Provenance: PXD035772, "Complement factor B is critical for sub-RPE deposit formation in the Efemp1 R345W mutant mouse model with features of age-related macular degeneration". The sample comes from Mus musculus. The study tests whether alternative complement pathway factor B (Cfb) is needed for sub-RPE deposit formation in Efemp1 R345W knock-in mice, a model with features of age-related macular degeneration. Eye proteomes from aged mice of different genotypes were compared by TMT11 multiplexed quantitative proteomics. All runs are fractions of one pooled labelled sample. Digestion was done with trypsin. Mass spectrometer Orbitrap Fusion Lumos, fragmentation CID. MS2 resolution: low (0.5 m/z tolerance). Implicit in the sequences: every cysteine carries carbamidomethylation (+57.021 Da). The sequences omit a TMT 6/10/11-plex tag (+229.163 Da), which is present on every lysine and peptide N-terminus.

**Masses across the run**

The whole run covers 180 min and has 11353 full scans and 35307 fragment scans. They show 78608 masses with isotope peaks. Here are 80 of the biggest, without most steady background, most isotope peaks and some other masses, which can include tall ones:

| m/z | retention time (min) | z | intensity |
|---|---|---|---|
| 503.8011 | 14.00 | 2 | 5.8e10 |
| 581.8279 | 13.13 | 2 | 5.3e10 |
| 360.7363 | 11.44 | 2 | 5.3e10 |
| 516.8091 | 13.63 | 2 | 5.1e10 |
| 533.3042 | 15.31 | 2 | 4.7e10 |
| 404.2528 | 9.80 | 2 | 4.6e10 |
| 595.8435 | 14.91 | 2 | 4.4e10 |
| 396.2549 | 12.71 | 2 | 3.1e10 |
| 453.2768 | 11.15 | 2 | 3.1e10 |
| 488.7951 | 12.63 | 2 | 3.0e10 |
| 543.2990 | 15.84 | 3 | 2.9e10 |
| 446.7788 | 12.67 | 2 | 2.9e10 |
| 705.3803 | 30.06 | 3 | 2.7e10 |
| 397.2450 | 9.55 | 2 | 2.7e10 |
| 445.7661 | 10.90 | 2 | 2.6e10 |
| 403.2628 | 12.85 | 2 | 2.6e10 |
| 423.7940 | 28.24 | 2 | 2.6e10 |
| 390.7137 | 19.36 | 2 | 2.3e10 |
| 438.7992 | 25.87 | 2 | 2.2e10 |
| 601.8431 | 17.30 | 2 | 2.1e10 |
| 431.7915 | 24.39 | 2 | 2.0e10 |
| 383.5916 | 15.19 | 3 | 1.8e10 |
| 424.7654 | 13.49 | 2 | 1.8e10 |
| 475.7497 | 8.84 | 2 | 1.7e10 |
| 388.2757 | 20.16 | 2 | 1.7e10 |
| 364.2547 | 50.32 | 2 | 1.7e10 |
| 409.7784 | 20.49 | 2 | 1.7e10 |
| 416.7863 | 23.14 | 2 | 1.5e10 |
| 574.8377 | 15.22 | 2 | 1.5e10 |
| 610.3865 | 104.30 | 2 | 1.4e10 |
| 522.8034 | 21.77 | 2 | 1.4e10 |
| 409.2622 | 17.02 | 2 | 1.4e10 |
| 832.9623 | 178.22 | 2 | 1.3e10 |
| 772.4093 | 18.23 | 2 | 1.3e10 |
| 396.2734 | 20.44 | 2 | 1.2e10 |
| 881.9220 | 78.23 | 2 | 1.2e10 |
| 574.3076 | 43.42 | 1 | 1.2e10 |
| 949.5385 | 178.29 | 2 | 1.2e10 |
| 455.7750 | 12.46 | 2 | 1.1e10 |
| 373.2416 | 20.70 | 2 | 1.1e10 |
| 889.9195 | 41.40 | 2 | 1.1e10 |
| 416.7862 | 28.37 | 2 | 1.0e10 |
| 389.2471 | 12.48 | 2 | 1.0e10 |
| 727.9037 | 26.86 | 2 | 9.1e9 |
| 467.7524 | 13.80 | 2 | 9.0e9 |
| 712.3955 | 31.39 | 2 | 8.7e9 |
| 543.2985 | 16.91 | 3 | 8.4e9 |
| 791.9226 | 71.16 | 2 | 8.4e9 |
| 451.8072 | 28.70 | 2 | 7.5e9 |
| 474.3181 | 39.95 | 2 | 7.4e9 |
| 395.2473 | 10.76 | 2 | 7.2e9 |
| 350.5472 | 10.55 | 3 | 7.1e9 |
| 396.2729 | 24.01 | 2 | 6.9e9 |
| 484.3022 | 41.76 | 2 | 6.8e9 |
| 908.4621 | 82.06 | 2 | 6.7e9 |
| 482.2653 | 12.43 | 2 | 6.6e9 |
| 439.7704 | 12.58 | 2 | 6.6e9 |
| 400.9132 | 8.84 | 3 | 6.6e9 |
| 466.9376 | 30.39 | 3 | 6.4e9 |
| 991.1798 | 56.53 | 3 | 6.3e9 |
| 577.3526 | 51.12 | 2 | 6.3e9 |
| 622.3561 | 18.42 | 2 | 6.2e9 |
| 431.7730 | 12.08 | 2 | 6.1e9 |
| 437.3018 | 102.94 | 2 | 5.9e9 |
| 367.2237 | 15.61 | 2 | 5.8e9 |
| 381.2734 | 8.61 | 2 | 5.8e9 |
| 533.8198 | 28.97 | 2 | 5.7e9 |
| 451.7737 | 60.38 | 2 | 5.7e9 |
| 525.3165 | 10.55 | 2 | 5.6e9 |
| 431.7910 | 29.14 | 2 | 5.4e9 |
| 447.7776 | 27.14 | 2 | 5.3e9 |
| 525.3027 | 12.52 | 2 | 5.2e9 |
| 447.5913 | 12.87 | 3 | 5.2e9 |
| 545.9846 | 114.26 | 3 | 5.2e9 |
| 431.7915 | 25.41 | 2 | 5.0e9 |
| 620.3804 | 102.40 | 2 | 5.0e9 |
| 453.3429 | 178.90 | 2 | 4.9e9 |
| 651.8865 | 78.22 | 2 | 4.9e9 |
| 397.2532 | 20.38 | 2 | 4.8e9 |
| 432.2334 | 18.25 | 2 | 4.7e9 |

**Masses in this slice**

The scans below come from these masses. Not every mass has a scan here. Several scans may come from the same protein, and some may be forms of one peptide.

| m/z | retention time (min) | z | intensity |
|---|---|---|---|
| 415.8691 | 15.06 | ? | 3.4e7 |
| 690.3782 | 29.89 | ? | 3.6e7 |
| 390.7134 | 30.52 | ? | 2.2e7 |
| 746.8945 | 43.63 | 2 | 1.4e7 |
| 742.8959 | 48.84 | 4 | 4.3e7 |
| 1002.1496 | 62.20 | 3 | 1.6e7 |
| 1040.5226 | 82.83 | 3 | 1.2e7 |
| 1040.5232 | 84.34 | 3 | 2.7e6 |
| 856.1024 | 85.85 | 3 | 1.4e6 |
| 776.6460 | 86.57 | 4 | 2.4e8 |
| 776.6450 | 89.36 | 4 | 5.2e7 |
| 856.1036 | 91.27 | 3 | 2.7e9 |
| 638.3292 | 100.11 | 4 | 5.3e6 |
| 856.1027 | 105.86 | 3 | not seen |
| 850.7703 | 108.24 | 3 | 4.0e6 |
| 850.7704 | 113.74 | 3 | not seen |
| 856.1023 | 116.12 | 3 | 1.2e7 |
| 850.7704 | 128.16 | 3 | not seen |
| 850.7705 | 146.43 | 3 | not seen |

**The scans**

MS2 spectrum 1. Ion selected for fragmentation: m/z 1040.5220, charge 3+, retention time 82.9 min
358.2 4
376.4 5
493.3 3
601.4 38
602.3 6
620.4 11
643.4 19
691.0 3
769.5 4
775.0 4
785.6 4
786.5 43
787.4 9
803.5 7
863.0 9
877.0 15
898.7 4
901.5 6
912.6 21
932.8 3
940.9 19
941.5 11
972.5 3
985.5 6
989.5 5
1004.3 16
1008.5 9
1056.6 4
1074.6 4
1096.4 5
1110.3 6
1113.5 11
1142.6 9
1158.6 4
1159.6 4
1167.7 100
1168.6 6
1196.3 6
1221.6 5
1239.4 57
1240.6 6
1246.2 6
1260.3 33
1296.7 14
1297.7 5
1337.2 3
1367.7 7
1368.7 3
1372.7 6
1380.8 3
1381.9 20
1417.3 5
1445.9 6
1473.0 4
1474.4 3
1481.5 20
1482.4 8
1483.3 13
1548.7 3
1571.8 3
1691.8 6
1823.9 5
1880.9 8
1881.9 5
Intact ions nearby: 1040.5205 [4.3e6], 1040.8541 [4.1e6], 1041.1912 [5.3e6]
Annotated peaks:
mz,ion
376.4,y_1
601.4,y_4
786.5,y_6
901.5,y_7
972.5,y_8
1142.6,y_10
620.4,y_11 2+
1296.7,y_12
1367.7,y_13
1571.8,y_15
1004.3,y_20 2+
1239.4,y_25 2+
1381.9,y_28 2+
1417.3,y_29 2+
643.4,b_5
985.5,b_8
493.3,b_8 2+
1056.6,b_9
1113.5,b_10
1380.8,b_13
691.0,b_13 2+
1548.7,b_15
775.0,b_15 2+
803.5,b_16 2+
877.0,b_17 2+
1823.9,b_18
912.6,b_18 2+
1880.9,b_19
940.9,b_19 2+
989.5,b_20 2+
1074.6,b_22 2+
1110.3,b_23 2+
1167.7,b_24 2+
1196.3,b_25 2+
1260.3,b_26 2+
1337.2,b_28 2+
769.5,y_6-NH3
1221.6,y_11-H2O
1158.6,b_24-H2O 2+
602.3,y_4 iso1
787.4,y_6 iso1
1297.7,y_12 iso1
1368.7,y_13 iso1
1881.9,b_19 iso1
ID: GAP[+15.9949]GDRGEAGPP[+15.9949]GPAGFAGPP[+15.9949]GADGQPGAK, probability 65%
From: Collagen alpha-1(I) chain (Col1a1, P11087), if the peptide is right

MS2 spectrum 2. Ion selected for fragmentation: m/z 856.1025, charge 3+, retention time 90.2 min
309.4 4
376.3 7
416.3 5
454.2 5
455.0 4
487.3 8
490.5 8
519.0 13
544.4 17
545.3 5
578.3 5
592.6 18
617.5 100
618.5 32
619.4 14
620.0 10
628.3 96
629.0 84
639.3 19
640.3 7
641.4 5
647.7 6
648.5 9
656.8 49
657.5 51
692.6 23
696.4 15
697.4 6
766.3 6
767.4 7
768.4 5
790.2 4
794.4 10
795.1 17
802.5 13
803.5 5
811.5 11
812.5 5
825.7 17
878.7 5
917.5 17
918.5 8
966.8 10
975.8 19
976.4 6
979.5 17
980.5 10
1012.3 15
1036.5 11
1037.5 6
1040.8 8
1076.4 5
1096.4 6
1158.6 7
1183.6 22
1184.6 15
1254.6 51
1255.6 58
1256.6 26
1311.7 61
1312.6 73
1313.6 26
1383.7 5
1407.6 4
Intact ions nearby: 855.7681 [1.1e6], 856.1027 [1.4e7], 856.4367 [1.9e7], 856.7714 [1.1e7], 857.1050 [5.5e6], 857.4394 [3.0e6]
Annotated peaks:
mz,ion
376.3,y_1
617.5,y_4
309.4,y_4 2+
802.5,y_6
917.5,y_7
1158.6,y_10
1255.6,y_11
1312.6,y_12
1383.7,y_13
692.6,y_13 2+
794.4,y_15 2+
878.7,y_17 2+
1012.3,y_20 2+
416.3,b_2
487.3,b_3
544.4,b_4
641.4,b_5
811.5,b_7
979.5,b_9
1036.5,b_10
519.0,b_10 2+
1183.6,b_11
1254.6,b_12
1311.7,b_13
825.7,b_17 2+
975.8,b_20 2+
628.3,b_12 2+ or y_11 2+
545.3,b_4 iso1
618.5,y_4 iso1
803.5,y_6 iso1
812.5,b_7 iso1
918.5,y_7 iso1
980.5,b_9 iso1
1037.5,b_10 iso1
1184.6,b_11 iso1
1256.6,y_11 iso1
1313.6,y_12 iso1
ID: GEAGPP[+15.9949]GPAGFAGPP[+15.9949]GADGQP[+15.9949]GAK, probability 65%
From: Collagen alpha-1(I) chain (Col1a1, P11087), if the peptide is right

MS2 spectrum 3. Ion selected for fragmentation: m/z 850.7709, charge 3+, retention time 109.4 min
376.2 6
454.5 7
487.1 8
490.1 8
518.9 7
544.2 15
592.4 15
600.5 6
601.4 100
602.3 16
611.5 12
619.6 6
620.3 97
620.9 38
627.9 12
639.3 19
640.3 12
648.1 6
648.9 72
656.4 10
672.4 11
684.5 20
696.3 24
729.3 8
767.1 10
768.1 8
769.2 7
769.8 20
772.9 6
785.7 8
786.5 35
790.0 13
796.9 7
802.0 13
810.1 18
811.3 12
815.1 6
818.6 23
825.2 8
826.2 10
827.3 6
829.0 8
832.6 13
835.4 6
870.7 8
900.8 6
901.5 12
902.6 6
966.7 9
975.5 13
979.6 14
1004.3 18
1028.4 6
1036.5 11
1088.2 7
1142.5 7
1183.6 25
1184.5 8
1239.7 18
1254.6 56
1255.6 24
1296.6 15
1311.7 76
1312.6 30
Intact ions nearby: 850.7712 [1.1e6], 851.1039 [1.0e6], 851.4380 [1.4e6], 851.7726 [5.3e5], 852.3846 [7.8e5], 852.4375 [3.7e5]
Annotated peaks:
mz,ion
376.2,y_1
601.4,y_4
729.3,y_5
786.5,y_6
901.5,y_7
1142.5,y_10
1239.7,y_11
620.3,y_11 2+
1296.6,y_12
648.9,y_12 2+
684.5,y_13 2+
870.7,y_17 2+
1004.3,y_20 2+
544.2,b_4
979.6,b_9
1036.5,b_10
1183.6,b_11
1254.6,b_12
627.9,b_12 2+
1311.7,b_13
656.4,b_13 2+
790.0,b_16 2+
975.5,b_20 2+
1088.2,b_23 2+
966.7,b_20-H2O 2+
602.3,y_4 iso1
1184.5,b_11 iso1
1255.6,b_12 iso1
1312.6,b_13 iso1
ID: GEAGPP[+15.9949]GPAGFAGPP[+15.9949]GADGQPGAK, probability 65%; else GEAGP[+15.9949]PGPAGFAGPP[+15.9949]GADGQPGAK, probability 5%
The fragments leave the site open.
From: Collagen alpha-1(I) chain (Col1a1, P11087), if the peptide is right

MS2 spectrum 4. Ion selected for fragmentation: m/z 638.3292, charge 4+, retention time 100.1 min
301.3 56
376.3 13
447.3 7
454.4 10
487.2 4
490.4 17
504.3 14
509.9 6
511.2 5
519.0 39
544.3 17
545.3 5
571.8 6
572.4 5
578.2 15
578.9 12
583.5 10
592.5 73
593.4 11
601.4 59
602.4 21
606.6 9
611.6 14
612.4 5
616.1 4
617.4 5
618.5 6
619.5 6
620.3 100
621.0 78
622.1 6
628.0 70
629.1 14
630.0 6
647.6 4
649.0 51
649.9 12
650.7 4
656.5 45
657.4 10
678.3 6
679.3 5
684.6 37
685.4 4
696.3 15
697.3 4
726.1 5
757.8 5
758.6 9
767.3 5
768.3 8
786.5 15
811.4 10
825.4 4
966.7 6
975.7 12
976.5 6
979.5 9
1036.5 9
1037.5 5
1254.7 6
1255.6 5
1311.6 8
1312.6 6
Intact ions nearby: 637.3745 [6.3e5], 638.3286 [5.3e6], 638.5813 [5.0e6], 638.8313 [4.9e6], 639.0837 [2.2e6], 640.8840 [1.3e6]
Annotated peaks:
mz,ion
376.3,y_1
447.3,y_2
504.3,y_3
601.4,y_4
301.3,y_4 2+
571.8,y_10 2+
620.3,y_11 2+
649.0,y_12 2+
684.6,y_13 2+
487.2,b_3
544.3,b_4
811.4,b_7
979.5,b_9
490.4,b_9 2+
1036.5,b_10
519.0,b_10 2+
592.5,b_11 2+
1254.7,b_12
628.0,b_12 2+
1311.6,b_13
656.5,b_13 2+
825.4,b_17 2+
975.7,b_20 2+
786.5,y_6 or y_15 2+
545.3,b_4 iso1
602.4,y_4 iso1
1037.5,b_10 iso1
1255.6,b_12 iso1
1312.6,b_13 iso1
ID: GEAGPP[+15.9949]GPAGFAGPP[+15.9949]GADGQPGAK, probability 60%; else GEAGP[+15.9949]PGPAGFAGPP[+15.9949]GADGQPGAK, probability 10%
The fragments leave the site open.
From: Collagen alpha-1(I) chain (Col1a1, P11087), if the peptide is right

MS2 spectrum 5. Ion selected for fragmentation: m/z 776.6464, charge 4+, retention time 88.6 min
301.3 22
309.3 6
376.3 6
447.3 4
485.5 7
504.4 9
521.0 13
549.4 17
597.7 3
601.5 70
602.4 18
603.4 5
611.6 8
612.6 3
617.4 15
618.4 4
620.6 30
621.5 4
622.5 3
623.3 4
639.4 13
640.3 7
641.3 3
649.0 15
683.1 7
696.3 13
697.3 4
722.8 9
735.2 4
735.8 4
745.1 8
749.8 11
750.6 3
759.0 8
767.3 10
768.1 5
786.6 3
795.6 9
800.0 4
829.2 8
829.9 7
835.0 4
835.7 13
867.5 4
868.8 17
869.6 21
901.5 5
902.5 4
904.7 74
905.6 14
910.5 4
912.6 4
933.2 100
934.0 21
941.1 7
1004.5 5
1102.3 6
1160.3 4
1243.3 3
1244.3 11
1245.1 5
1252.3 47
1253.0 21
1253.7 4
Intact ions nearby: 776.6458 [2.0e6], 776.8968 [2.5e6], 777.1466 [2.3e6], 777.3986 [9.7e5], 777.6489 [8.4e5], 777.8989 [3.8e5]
Annotated peaks:
mz,ion
376.3,y_1
447.3,y_2
504.4,y_3
601.5,y_4
301.3,y_4 2+
901.5,y_7
620.6,y_11 2+
649.0,y_12 2+
521.0,b_9 2+
549.4,b_10 2+
767.3,b_15 2+
795.6,b_16 2+
868.8,b_17 2+
904.7,b_18 2+
933.2,b_19 2+
1102.3,b_23 2+
1252.3,b_26 2+
602.4,y_4 iso1
ID: GAPGDRGEAGPP[+15.9949]GPAGFAGPP[+15.9949]GADGQPGAK, probability 60%
From: Collagen alpha-1(I) chain (Col1a1, P11087), if the peptide is right

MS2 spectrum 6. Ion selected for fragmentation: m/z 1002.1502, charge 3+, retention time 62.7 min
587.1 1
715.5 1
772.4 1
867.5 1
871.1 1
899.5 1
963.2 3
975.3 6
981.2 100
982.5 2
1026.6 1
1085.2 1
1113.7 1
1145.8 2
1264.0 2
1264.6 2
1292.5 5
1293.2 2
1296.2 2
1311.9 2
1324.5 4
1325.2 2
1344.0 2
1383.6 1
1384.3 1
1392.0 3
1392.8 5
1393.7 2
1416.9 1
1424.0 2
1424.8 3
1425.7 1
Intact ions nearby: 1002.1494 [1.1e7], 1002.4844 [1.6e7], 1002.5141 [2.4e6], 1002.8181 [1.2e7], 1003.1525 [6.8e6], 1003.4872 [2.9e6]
Annotated peaks:
mz,ion
1324.5,y_29 2+
1344.0,b_27 2+
ID: QGPSGSSGERGPP[+15.9949]GPM[+15.9949]GPPGLAGPP[+15.9949]GESGR, probability 15%; else QGPSGSSGERGP[+15.9949]P[+15.9949]GPMGPPGLAGPP[+15.9949]GESGR, probability 5%; else QGPSGSSGERGPP[+15.9949]GP[+15.9949]MGPPGLAGPP[+15.9949]GESGR, probability 5%
The fragments leave the site open.
From: Collagen alpha-1(I) chain (Col1a1, P11087), if the peptide is right

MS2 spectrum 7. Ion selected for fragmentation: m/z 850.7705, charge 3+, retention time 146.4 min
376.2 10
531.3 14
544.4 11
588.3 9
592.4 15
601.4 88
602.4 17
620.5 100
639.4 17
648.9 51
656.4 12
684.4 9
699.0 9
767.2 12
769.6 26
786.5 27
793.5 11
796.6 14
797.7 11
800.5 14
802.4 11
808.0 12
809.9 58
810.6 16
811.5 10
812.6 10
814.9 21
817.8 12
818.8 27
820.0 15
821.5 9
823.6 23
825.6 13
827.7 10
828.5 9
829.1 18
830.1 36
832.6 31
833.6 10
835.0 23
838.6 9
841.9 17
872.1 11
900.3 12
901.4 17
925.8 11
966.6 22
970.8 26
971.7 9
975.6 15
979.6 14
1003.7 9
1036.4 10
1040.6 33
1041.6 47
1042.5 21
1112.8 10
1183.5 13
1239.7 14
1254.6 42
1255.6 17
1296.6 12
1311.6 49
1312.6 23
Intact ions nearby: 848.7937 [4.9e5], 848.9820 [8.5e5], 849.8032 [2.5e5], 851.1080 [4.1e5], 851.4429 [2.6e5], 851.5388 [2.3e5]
Annotated peaks:
mz,ion
376.2,y_1
601.4,y_4
901.4,y_7
1239.7,y_11
620.5,y_11 2+
1296.6,y_12
648.9,y_12 2+
684.4,y_13 2+
544.4,b_4
979.6,b_9
1036.4,b_10
1183.5,b_11
1254.6,b_12
1311.6,b_13
656.4,b_13 2+
825.6,b_17 2+
975.6,b_20 2+
966.6,b_20-H2O 2+
786.5,y_6 or y_15 2+
602.4,y_4 iso1
1255.6,b_12 iso1
1312.6,b_13 iso1
ID: GEAGPP[+15.9949]GPAGFAGPP[+15.9949]GADGQPGAK, probability 65%
From: Collagen alpha-1(I) chain (Col1a1, P11087), if the peptide is right

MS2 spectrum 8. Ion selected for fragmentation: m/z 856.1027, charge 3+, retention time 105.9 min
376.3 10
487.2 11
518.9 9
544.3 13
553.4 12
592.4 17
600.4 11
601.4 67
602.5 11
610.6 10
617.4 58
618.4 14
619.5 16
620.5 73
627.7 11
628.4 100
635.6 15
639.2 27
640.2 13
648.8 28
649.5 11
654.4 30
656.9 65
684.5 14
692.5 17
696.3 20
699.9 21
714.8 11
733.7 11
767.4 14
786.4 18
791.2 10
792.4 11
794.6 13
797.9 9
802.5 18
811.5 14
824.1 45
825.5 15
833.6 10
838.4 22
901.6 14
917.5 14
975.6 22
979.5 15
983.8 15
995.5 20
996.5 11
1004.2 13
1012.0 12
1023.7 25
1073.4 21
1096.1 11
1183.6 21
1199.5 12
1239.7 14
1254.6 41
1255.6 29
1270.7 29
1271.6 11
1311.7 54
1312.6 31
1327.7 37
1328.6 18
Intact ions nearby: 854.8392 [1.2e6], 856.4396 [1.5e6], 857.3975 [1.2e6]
Annotated peaks:
mz,ion
376.3,y_1
617.4,y_4
802.5,y_6
917.5,y_7
1255.6,y_11
656.9,y_12 2+
692.5,y_13 2+
794.6,y_15 2+
1012.0,y_20 2+
487.2,b_3
544.3,b_4
811.5,b_7
979.5,b_9
1183.6,b_11
1254.6,b_12
1311.7,b_13
825.5,b_17 2+
975.6,b_20 2+
1096.1,b_23 2+
600.4,y_4-NH3
618.4,y_4 iso1
ID: GEAGPP[+15.9949]GPAGFAGPP[+15.9949]GADGQP[+15.9949]GAK, probability 65%
From: Collagen alpha-1(I) chain (Col1a1, P11087), if the peptide is right

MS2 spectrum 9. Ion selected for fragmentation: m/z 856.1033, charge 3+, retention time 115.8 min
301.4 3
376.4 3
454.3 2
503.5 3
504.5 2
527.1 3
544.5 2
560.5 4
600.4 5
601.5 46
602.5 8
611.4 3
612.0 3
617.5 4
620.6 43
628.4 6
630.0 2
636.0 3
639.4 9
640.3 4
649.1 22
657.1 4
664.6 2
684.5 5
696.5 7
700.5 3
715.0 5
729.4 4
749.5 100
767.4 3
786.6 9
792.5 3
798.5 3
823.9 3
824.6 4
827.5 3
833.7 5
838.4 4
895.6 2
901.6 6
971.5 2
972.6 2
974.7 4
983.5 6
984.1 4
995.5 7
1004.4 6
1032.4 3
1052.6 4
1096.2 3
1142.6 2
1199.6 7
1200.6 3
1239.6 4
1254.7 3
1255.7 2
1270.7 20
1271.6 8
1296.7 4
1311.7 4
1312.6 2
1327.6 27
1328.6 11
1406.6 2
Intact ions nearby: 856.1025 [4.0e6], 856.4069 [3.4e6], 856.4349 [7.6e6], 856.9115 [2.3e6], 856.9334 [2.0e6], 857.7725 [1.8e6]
Annotated peaks:
mz,ion
376.4,y_1
601.5,y_4
729.4,y_5
901.6,y_7
1142.6,y_10
1239.6,y_11
620.6,y_11 2+
1296.7,y_12
649.1,y_12 2+
684.5,y_13 2+
827.5,b_7
995.5,b_9
1052.6,b_10
1199.6,b_11
1270.7,b_12
636.0,b_12 2+
1327.6,b_13
983.5,b_20 2+
1096.2,b_23 2+
639.4,b_5-H2O
786.6,y_15 2+ or y_6
602.5,y_4 iso1
640.3,b_5-H2O iso1
1200.6,b_11 iso1
1271.6,b_12 iso1
1328.6,b_13 iso1
ID: GEAGP[+15.9949]P[+15.9949]GPAGFAGPP[+15.9949]GADGQPGAK, probability 50%
From: Collagen alpha-1(I) chain (Col1a1, P11087), if the peptide is right

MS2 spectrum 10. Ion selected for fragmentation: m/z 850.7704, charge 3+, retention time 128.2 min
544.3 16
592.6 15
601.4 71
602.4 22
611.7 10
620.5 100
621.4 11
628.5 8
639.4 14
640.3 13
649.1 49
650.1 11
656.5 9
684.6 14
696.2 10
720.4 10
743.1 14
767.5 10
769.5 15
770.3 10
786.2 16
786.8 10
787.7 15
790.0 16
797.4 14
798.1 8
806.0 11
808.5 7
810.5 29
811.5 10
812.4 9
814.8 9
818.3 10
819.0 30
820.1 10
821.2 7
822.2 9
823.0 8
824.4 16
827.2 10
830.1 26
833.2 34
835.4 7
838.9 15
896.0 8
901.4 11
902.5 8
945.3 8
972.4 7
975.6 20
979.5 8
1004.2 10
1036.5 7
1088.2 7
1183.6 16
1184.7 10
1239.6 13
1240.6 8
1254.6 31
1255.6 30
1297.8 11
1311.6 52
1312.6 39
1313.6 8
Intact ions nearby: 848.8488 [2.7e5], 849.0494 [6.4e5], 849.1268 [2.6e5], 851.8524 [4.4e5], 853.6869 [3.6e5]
Annotated peaks:
mz,ion
601.4,y_4
901.4,y_7
972.4,y_8
1239.6,y_11
620.5,y_11 2+
649.1,y_12 2+
684.6,y_13 2+
822.2,y_16 2+
1004.2,y_20 2+
544.3,b_4
979.5,b_9
1036.5,b_10
1183.6,b_11
1254.6,b_12
1311.6,b_13
656.5,b_13 2+
790.0,b_16 2+
975.6,b_20 2+
1088.2,b_23 2+
602.4,y_4 iso1
1184.7,b_11 iso1
1240.6,y_11 iso1
1255.6,b_12 iso1
1312.6,b_13 iso1
ID: GEAGPP[+15.9949]GPAGFAGPP[+15.9949]GADGQPGAK, probability 60%; else GEAGP[+15.9949]PGPAGFAGPP[+15.9949]GADGQPGAK, probability 5%
The fragments leave the site open.
From: Collagen alpha-1(I) chain (Col1a1, P11087), if the peptide is right

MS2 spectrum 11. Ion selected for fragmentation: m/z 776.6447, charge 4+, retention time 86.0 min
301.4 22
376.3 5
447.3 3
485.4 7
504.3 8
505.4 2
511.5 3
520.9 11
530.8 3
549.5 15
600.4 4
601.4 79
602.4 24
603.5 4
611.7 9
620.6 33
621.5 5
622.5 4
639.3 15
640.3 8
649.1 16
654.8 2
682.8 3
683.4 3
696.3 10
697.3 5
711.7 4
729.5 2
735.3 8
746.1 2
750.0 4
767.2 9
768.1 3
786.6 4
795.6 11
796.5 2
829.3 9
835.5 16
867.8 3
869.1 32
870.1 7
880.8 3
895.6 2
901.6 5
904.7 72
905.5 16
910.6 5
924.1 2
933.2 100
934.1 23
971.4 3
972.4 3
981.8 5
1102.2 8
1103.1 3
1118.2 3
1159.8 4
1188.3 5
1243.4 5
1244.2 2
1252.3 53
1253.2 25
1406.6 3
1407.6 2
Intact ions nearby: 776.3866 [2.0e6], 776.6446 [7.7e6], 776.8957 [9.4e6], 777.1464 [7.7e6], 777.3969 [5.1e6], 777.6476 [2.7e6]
Annotated peaks:
mz,ion
376.3,y_1
447.3,y_2
504.3,y_3
601.4,y_4
301.4,y_4 2+
729.5,y_5
901.6,y_7
620.6,y_11 2+
649.1,y_12 2+
485.4,b_8 2+
520.9,b_9 2+
549.5,b_10 2+
682.8,b_13 2+
767.2,b_15 2+
795.6,b_16 2+
869.1,b_17 2+
904.7,b_18 2+
933.2,b_19 2+
1102.2,b_23 2+
1159.8,b_24 2+
1188.3,b_25 2+
1252.3,b_26 2+
505.4,y_3 iso1
602.4,y_4 iso1
ID: GAPGDRGEAGPP[+15.9949]GPAGFAGPP[+15.9949]GADGQPGAK, probability 65%
From: Collagen alpha-1(I) chain (Col1a1, P11087), if the peptide is right

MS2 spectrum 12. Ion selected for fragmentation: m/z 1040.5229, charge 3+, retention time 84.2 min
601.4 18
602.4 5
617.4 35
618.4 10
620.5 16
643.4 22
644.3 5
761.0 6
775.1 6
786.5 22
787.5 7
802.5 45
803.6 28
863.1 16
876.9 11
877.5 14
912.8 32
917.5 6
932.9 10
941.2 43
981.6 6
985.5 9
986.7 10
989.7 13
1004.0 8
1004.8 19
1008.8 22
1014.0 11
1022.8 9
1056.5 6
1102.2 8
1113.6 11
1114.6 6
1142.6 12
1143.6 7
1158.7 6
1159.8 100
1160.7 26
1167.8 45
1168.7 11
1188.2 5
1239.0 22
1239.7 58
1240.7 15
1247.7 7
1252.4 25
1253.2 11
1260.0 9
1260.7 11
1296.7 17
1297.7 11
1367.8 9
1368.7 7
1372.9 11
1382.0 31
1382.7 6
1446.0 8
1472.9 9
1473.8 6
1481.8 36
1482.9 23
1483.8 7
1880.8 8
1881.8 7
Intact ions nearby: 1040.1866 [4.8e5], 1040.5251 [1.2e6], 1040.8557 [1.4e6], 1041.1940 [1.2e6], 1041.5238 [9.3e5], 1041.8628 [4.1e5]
Annotated peaks:
mz,ion
617.4,y_4
802.5,y_6
917.5,y_7
1142.6,y_10
1239.7,y_11
620.5,y_11 2+
1296.7,y_12
1367.8,y_13
786.5,y_15 2+
1004.0,y_20 2+
1239.0,y_25 2+
1382.0,y_28 2+
643.4,b_5
985.5,b_8
1056.5,b_9
1113.6,b_10
775.1,b_15 2+
876.9,b_17 2+
912.8,b_18 2+
1880.8,b_19
941.2,b_19 2+
989.7,b_20 2+
1102.2,b_23 2+
1159.8,b_24 2+
1188.2,b_25 2+
1252.4,b_26 2+
1372.9,b_29 2+ or y_28-H2O 2+
618.4,y_4 iso1
644.3,b_5 iso1
1114.6,b_10 iso1
1143.6,y_10 iso1
1240.7,y_11 iso1
1297.7,y_12 iso1
1368.7,y_13 iso1
1881.8,b_19 iso1
ID: GAP[+15.9949]GDRGEAGPP[+15.9949]GPAGFAGPPGADGQP[+15.9949]GAK, probability 60%
From: Collagen alpha-1(I) chain (Col1a1, P11087), if the peptide is right

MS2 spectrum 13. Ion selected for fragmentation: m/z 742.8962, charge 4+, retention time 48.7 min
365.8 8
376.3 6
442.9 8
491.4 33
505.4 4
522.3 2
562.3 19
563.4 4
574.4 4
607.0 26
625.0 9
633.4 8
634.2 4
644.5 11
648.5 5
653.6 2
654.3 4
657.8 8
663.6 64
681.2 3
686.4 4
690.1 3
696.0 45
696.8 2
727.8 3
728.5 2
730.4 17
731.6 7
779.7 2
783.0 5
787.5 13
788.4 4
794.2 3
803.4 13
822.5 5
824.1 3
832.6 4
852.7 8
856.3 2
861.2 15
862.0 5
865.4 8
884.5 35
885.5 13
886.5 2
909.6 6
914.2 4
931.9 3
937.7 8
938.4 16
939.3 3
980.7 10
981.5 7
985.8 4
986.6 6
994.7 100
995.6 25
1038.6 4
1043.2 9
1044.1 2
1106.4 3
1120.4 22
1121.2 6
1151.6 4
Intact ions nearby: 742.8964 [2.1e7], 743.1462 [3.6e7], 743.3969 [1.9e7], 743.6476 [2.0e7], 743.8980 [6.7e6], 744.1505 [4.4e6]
Annotated peaks:
mz,ion
376.3,y_1
505.4,y_2
562.3,y_3
633.4,y_4
730.4,y_5
365.8,y_5 2+
787.5,y_6
1038.6,y_9
1151.6,y_10
625.0,y_11 2+
783.0,b_14 2+
832.6,b_15 2+
861.2,b_16 2+
909.6,b_17 2+
607.0,b_17 3+
1120.4,b_22 2+
803.4,b_24 3+
442.9,b_7 2+ or y_7 2+
491.4,b_8 2+ or y_8 2+
644.5,b_18 3+ or y_12-H2O 2+
663.6,y_19 3+ or b_19 3+
696.0,y_20 3+ or b_20 3+
884.5,y_7 or b_7
994.7,y_19 2+ or b_19 2+
1043.2,y_20 2+ or b_20 2+
563.4,y_3 iso1
634.2,y_4 iso1
731.6,y_5 iso1
788.4,y_6 iso1
ID: GPRGETGPAGRP[+15.9949]GEVGPP[+15.9949]GPPGPAGEK, probability 15%; else GP[+15.9949]RGETGPAGRPGEVGPP[+15.9949]GPPGPAGEK, probability 10%; else GPRGETGP[+15.9949]AGRPGEVGPP[+15.9949]GPPGPAGEK, probability 10%; else GPRGETGPAGRP[+15.9949]GEVGPPGPP[+15.9949]GPAGEK, probability 5%
The fragments leave the site open.
From: Collagen alpha-1(I) chain (Col1a1, P11087), if the peptide is right

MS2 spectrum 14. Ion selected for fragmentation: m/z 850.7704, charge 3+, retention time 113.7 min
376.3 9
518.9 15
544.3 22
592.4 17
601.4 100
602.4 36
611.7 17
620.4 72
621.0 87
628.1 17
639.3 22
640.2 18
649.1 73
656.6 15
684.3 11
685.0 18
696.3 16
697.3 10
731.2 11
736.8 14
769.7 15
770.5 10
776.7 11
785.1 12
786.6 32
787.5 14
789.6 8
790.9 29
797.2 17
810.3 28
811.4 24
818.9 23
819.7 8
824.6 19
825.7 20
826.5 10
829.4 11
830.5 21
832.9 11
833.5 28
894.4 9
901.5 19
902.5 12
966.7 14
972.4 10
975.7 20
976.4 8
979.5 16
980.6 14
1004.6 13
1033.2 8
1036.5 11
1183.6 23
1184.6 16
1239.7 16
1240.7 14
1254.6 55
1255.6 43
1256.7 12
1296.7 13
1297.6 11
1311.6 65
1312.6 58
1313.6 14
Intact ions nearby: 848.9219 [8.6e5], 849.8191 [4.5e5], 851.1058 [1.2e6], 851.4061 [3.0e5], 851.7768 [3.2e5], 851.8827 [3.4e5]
Annotated peaks:
mz,ion
376.3,y_1
601.4,y_4
901.5,y_7
1239.7,y_11
620.4,y_11 2+
1296.7,y_12
649.1,y_12 2+
684.3,y_13 2+
544.3,b_4
979.5,b_9
1036.5,b_10
1183.6,b_11
1254.6,b_12
628.1,b_12 2+
1311.6,b_13
656.6,b_13 2+
825.7,b_17 2+
975.7,b_20 2+
786.6,y_6 or y_15 2+
602.4,y_4 iso1
902.5,y_7 iso1
1184.6,b_11 iso1
1240.7,y_11 iso1
1255.6,b_12 iso1
1297.6,y_12 iso1
1312.6,b_13 iso1
ID: GEAGPP[+15.9949]GPAGFAGPP[+15.9949]GADGQPGAK, probability 65%; else GEAGP[+15.9949]PGPAGFAGPP[+15.9949]GADGQPGAK, probability 5%
The fragments leave the site open.
From: Collagen alpha-1(I) chain (Col1a1, P11087), if the peptide is right

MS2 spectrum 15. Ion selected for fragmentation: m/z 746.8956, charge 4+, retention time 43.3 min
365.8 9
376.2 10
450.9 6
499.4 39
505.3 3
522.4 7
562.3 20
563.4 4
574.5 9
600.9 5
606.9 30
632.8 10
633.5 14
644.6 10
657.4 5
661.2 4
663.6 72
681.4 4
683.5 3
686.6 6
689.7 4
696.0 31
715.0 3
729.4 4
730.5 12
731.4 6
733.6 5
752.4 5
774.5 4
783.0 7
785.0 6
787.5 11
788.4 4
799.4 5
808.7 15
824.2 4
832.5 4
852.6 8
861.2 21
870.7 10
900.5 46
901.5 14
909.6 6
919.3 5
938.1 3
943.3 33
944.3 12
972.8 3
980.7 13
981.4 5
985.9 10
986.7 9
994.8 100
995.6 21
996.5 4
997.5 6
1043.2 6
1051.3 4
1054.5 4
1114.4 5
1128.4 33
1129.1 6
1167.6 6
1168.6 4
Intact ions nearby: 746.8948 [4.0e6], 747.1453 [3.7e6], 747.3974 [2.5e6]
Annotated peaks:
mz,ion
376.2,y_1
505.3,y_2
562.3,y_3
730.5,y_5
365.8,y_5 2+
787.5,y_6
900.5,y_7
997.5,y_8
499.4,y_8 2+
1054.5,y_9
632.8,y_11 2+
1051.3,y_20 2+
783.0,b_14 2+
832.5,b_15 2+
861.2,b_16 2+
574.5,b_16 3+
909.6,b_17 2+
606.9,b_17 3+
644.6,b_18 3+
994.8,b_19 2+
663.6,b_19 3+
1043.2,b_20 2+
696.0,b_20 3+
1128.4,b_22 2+
808.7,b_24 3+
870.7,b_26 3+
633.5,y_4 or b_11 2+
563.4,y_3 iso1
731.4,y_5 iso1
788.4,y_6 iso1
901.5,y_7 iso1
ID: GPRGETGPAGRP[+15.9949]GEVGPP[+15.9949]GPP[+15.9949]GPAGEK, probability 65%
From: Collagen alpha-1(I) chain (Col1a1, P11087), if the peptide is right

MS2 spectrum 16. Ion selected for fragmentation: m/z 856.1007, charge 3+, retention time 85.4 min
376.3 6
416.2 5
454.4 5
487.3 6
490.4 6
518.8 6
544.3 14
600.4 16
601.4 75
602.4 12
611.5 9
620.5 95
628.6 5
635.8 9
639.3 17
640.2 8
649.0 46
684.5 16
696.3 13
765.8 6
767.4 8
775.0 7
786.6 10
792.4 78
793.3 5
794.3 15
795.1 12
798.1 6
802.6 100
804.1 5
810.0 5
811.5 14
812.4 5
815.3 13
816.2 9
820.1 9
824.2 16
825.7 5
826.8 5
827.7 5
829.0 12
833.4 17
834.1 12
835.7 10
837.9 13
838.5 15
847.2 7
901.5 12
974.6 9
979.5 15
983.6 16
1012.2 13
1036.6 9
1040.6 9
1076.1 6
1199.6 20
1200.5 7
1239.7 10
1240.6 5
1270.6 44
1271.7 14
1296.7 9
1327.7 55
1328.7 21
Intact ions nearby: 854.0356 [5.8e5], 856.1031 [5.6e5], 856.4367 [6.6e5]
Annotated peaks: none
ID: unidentified

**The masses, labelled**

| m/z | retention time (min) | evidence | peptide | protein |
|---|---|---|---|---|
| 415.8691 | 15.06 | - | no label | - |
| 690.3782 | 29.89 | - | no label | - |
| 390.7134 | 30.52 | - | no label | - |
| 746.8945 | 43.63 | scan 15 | GPRGETGPAGRP[+15.9949]GEVGPP[+15.9949]GPP[+15.9949]GPAGEK (uncertain) | Col1a1, if the peptide is right |
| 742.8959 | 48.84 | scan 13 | GPRGETGPAGRP[+15.9949]GEVGPP[+15.9949]GPPGPAGEK (only a guess) | Col1a1, if the peptide is right |
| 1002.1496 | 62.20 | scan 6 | QGPSGSSGERGPP[+15.9949]GPM[+15.9949]GPPGLAGPP[+15.9949]GESGR (only a guess) | Col1a1, if the peptide is right |
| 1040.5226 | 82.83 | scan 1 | GAP[+15.9949]GDRGEAGPP[+15.9949]GPAGFAGPP[+15.9949]GADGQPGAK (uncertain) | Col1a1, if the peptide is right |
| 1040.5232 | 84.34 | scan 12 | GAP[+15.9949]GDRGEAGPP[+15.9949]GPAGFAGPPGADGQP[+15.9949]GAK (uncertain) | Col1a1, if the peptide is right |
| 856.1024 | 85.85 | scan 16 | no label | - |
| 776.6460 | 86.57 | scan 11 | GAPGDRGEAGPP[+15.9949]GPAGFAGPP[+15.9949]GADGQPGAK (uncertain) | Col1a1, if the peptide is right |
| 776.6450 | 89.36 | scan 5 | GAPGDRGEAGPP[+15.9949]GPAGFAGPP[+15.9949]GADGQPGAK (uncertain) | Col1a1, if the peptide is right |
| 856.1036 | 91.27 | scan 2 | GEAGPP[+15.9949]GPAGFAGPP[+15.9949]GADGQP[+15.9949]GAK (uncertain) | Col1a1, if the peptide is right |
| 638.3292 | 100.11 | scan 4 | GEAGPP[+15.9949]GPAGFAGPP[+15.9949]GADGQPGAK (uncertain) | Col1a1, if the peptide is right |
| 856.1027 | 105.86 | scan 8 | GEAGPP[+15.9949]GPAGFAGPP[+15.9949]GADGQP[+15.9949]GAK (uncertain) | Col1a1, if the peptide is right |
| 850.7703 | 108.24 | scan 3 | GEAGPP[+15.9949]GPAGFAGPP[+15.9949]GADGQPGAK (uncertain) | Col1a1, if the peptide is right |
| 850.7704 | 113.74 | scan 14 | GEAGPP[+15.9949]GPAGFAGPP[+15.9949]GADGQPGAK (uncertain) | Col1a1, if the peptide is right |
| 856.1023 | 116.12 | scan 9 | GEAGP[+15.9949]P[+15.9949]GPAGFAGPP[+15.9949]GADGQPGAK (only a guess) | Col1a1, if the peptide is right |
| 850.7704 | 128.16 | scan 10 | GEAGPP[+15.9949]GPAGFAGPP[+15.9949]GADGQPGAK (uncertain) | Col1a1, if the peptide is right |
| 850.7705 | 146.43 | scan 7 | GEAGPP[+15.9949]GPAGFAGPP[+15.9949]GADGQPGAK (uncertain) | Col1a1, if the peptide is right |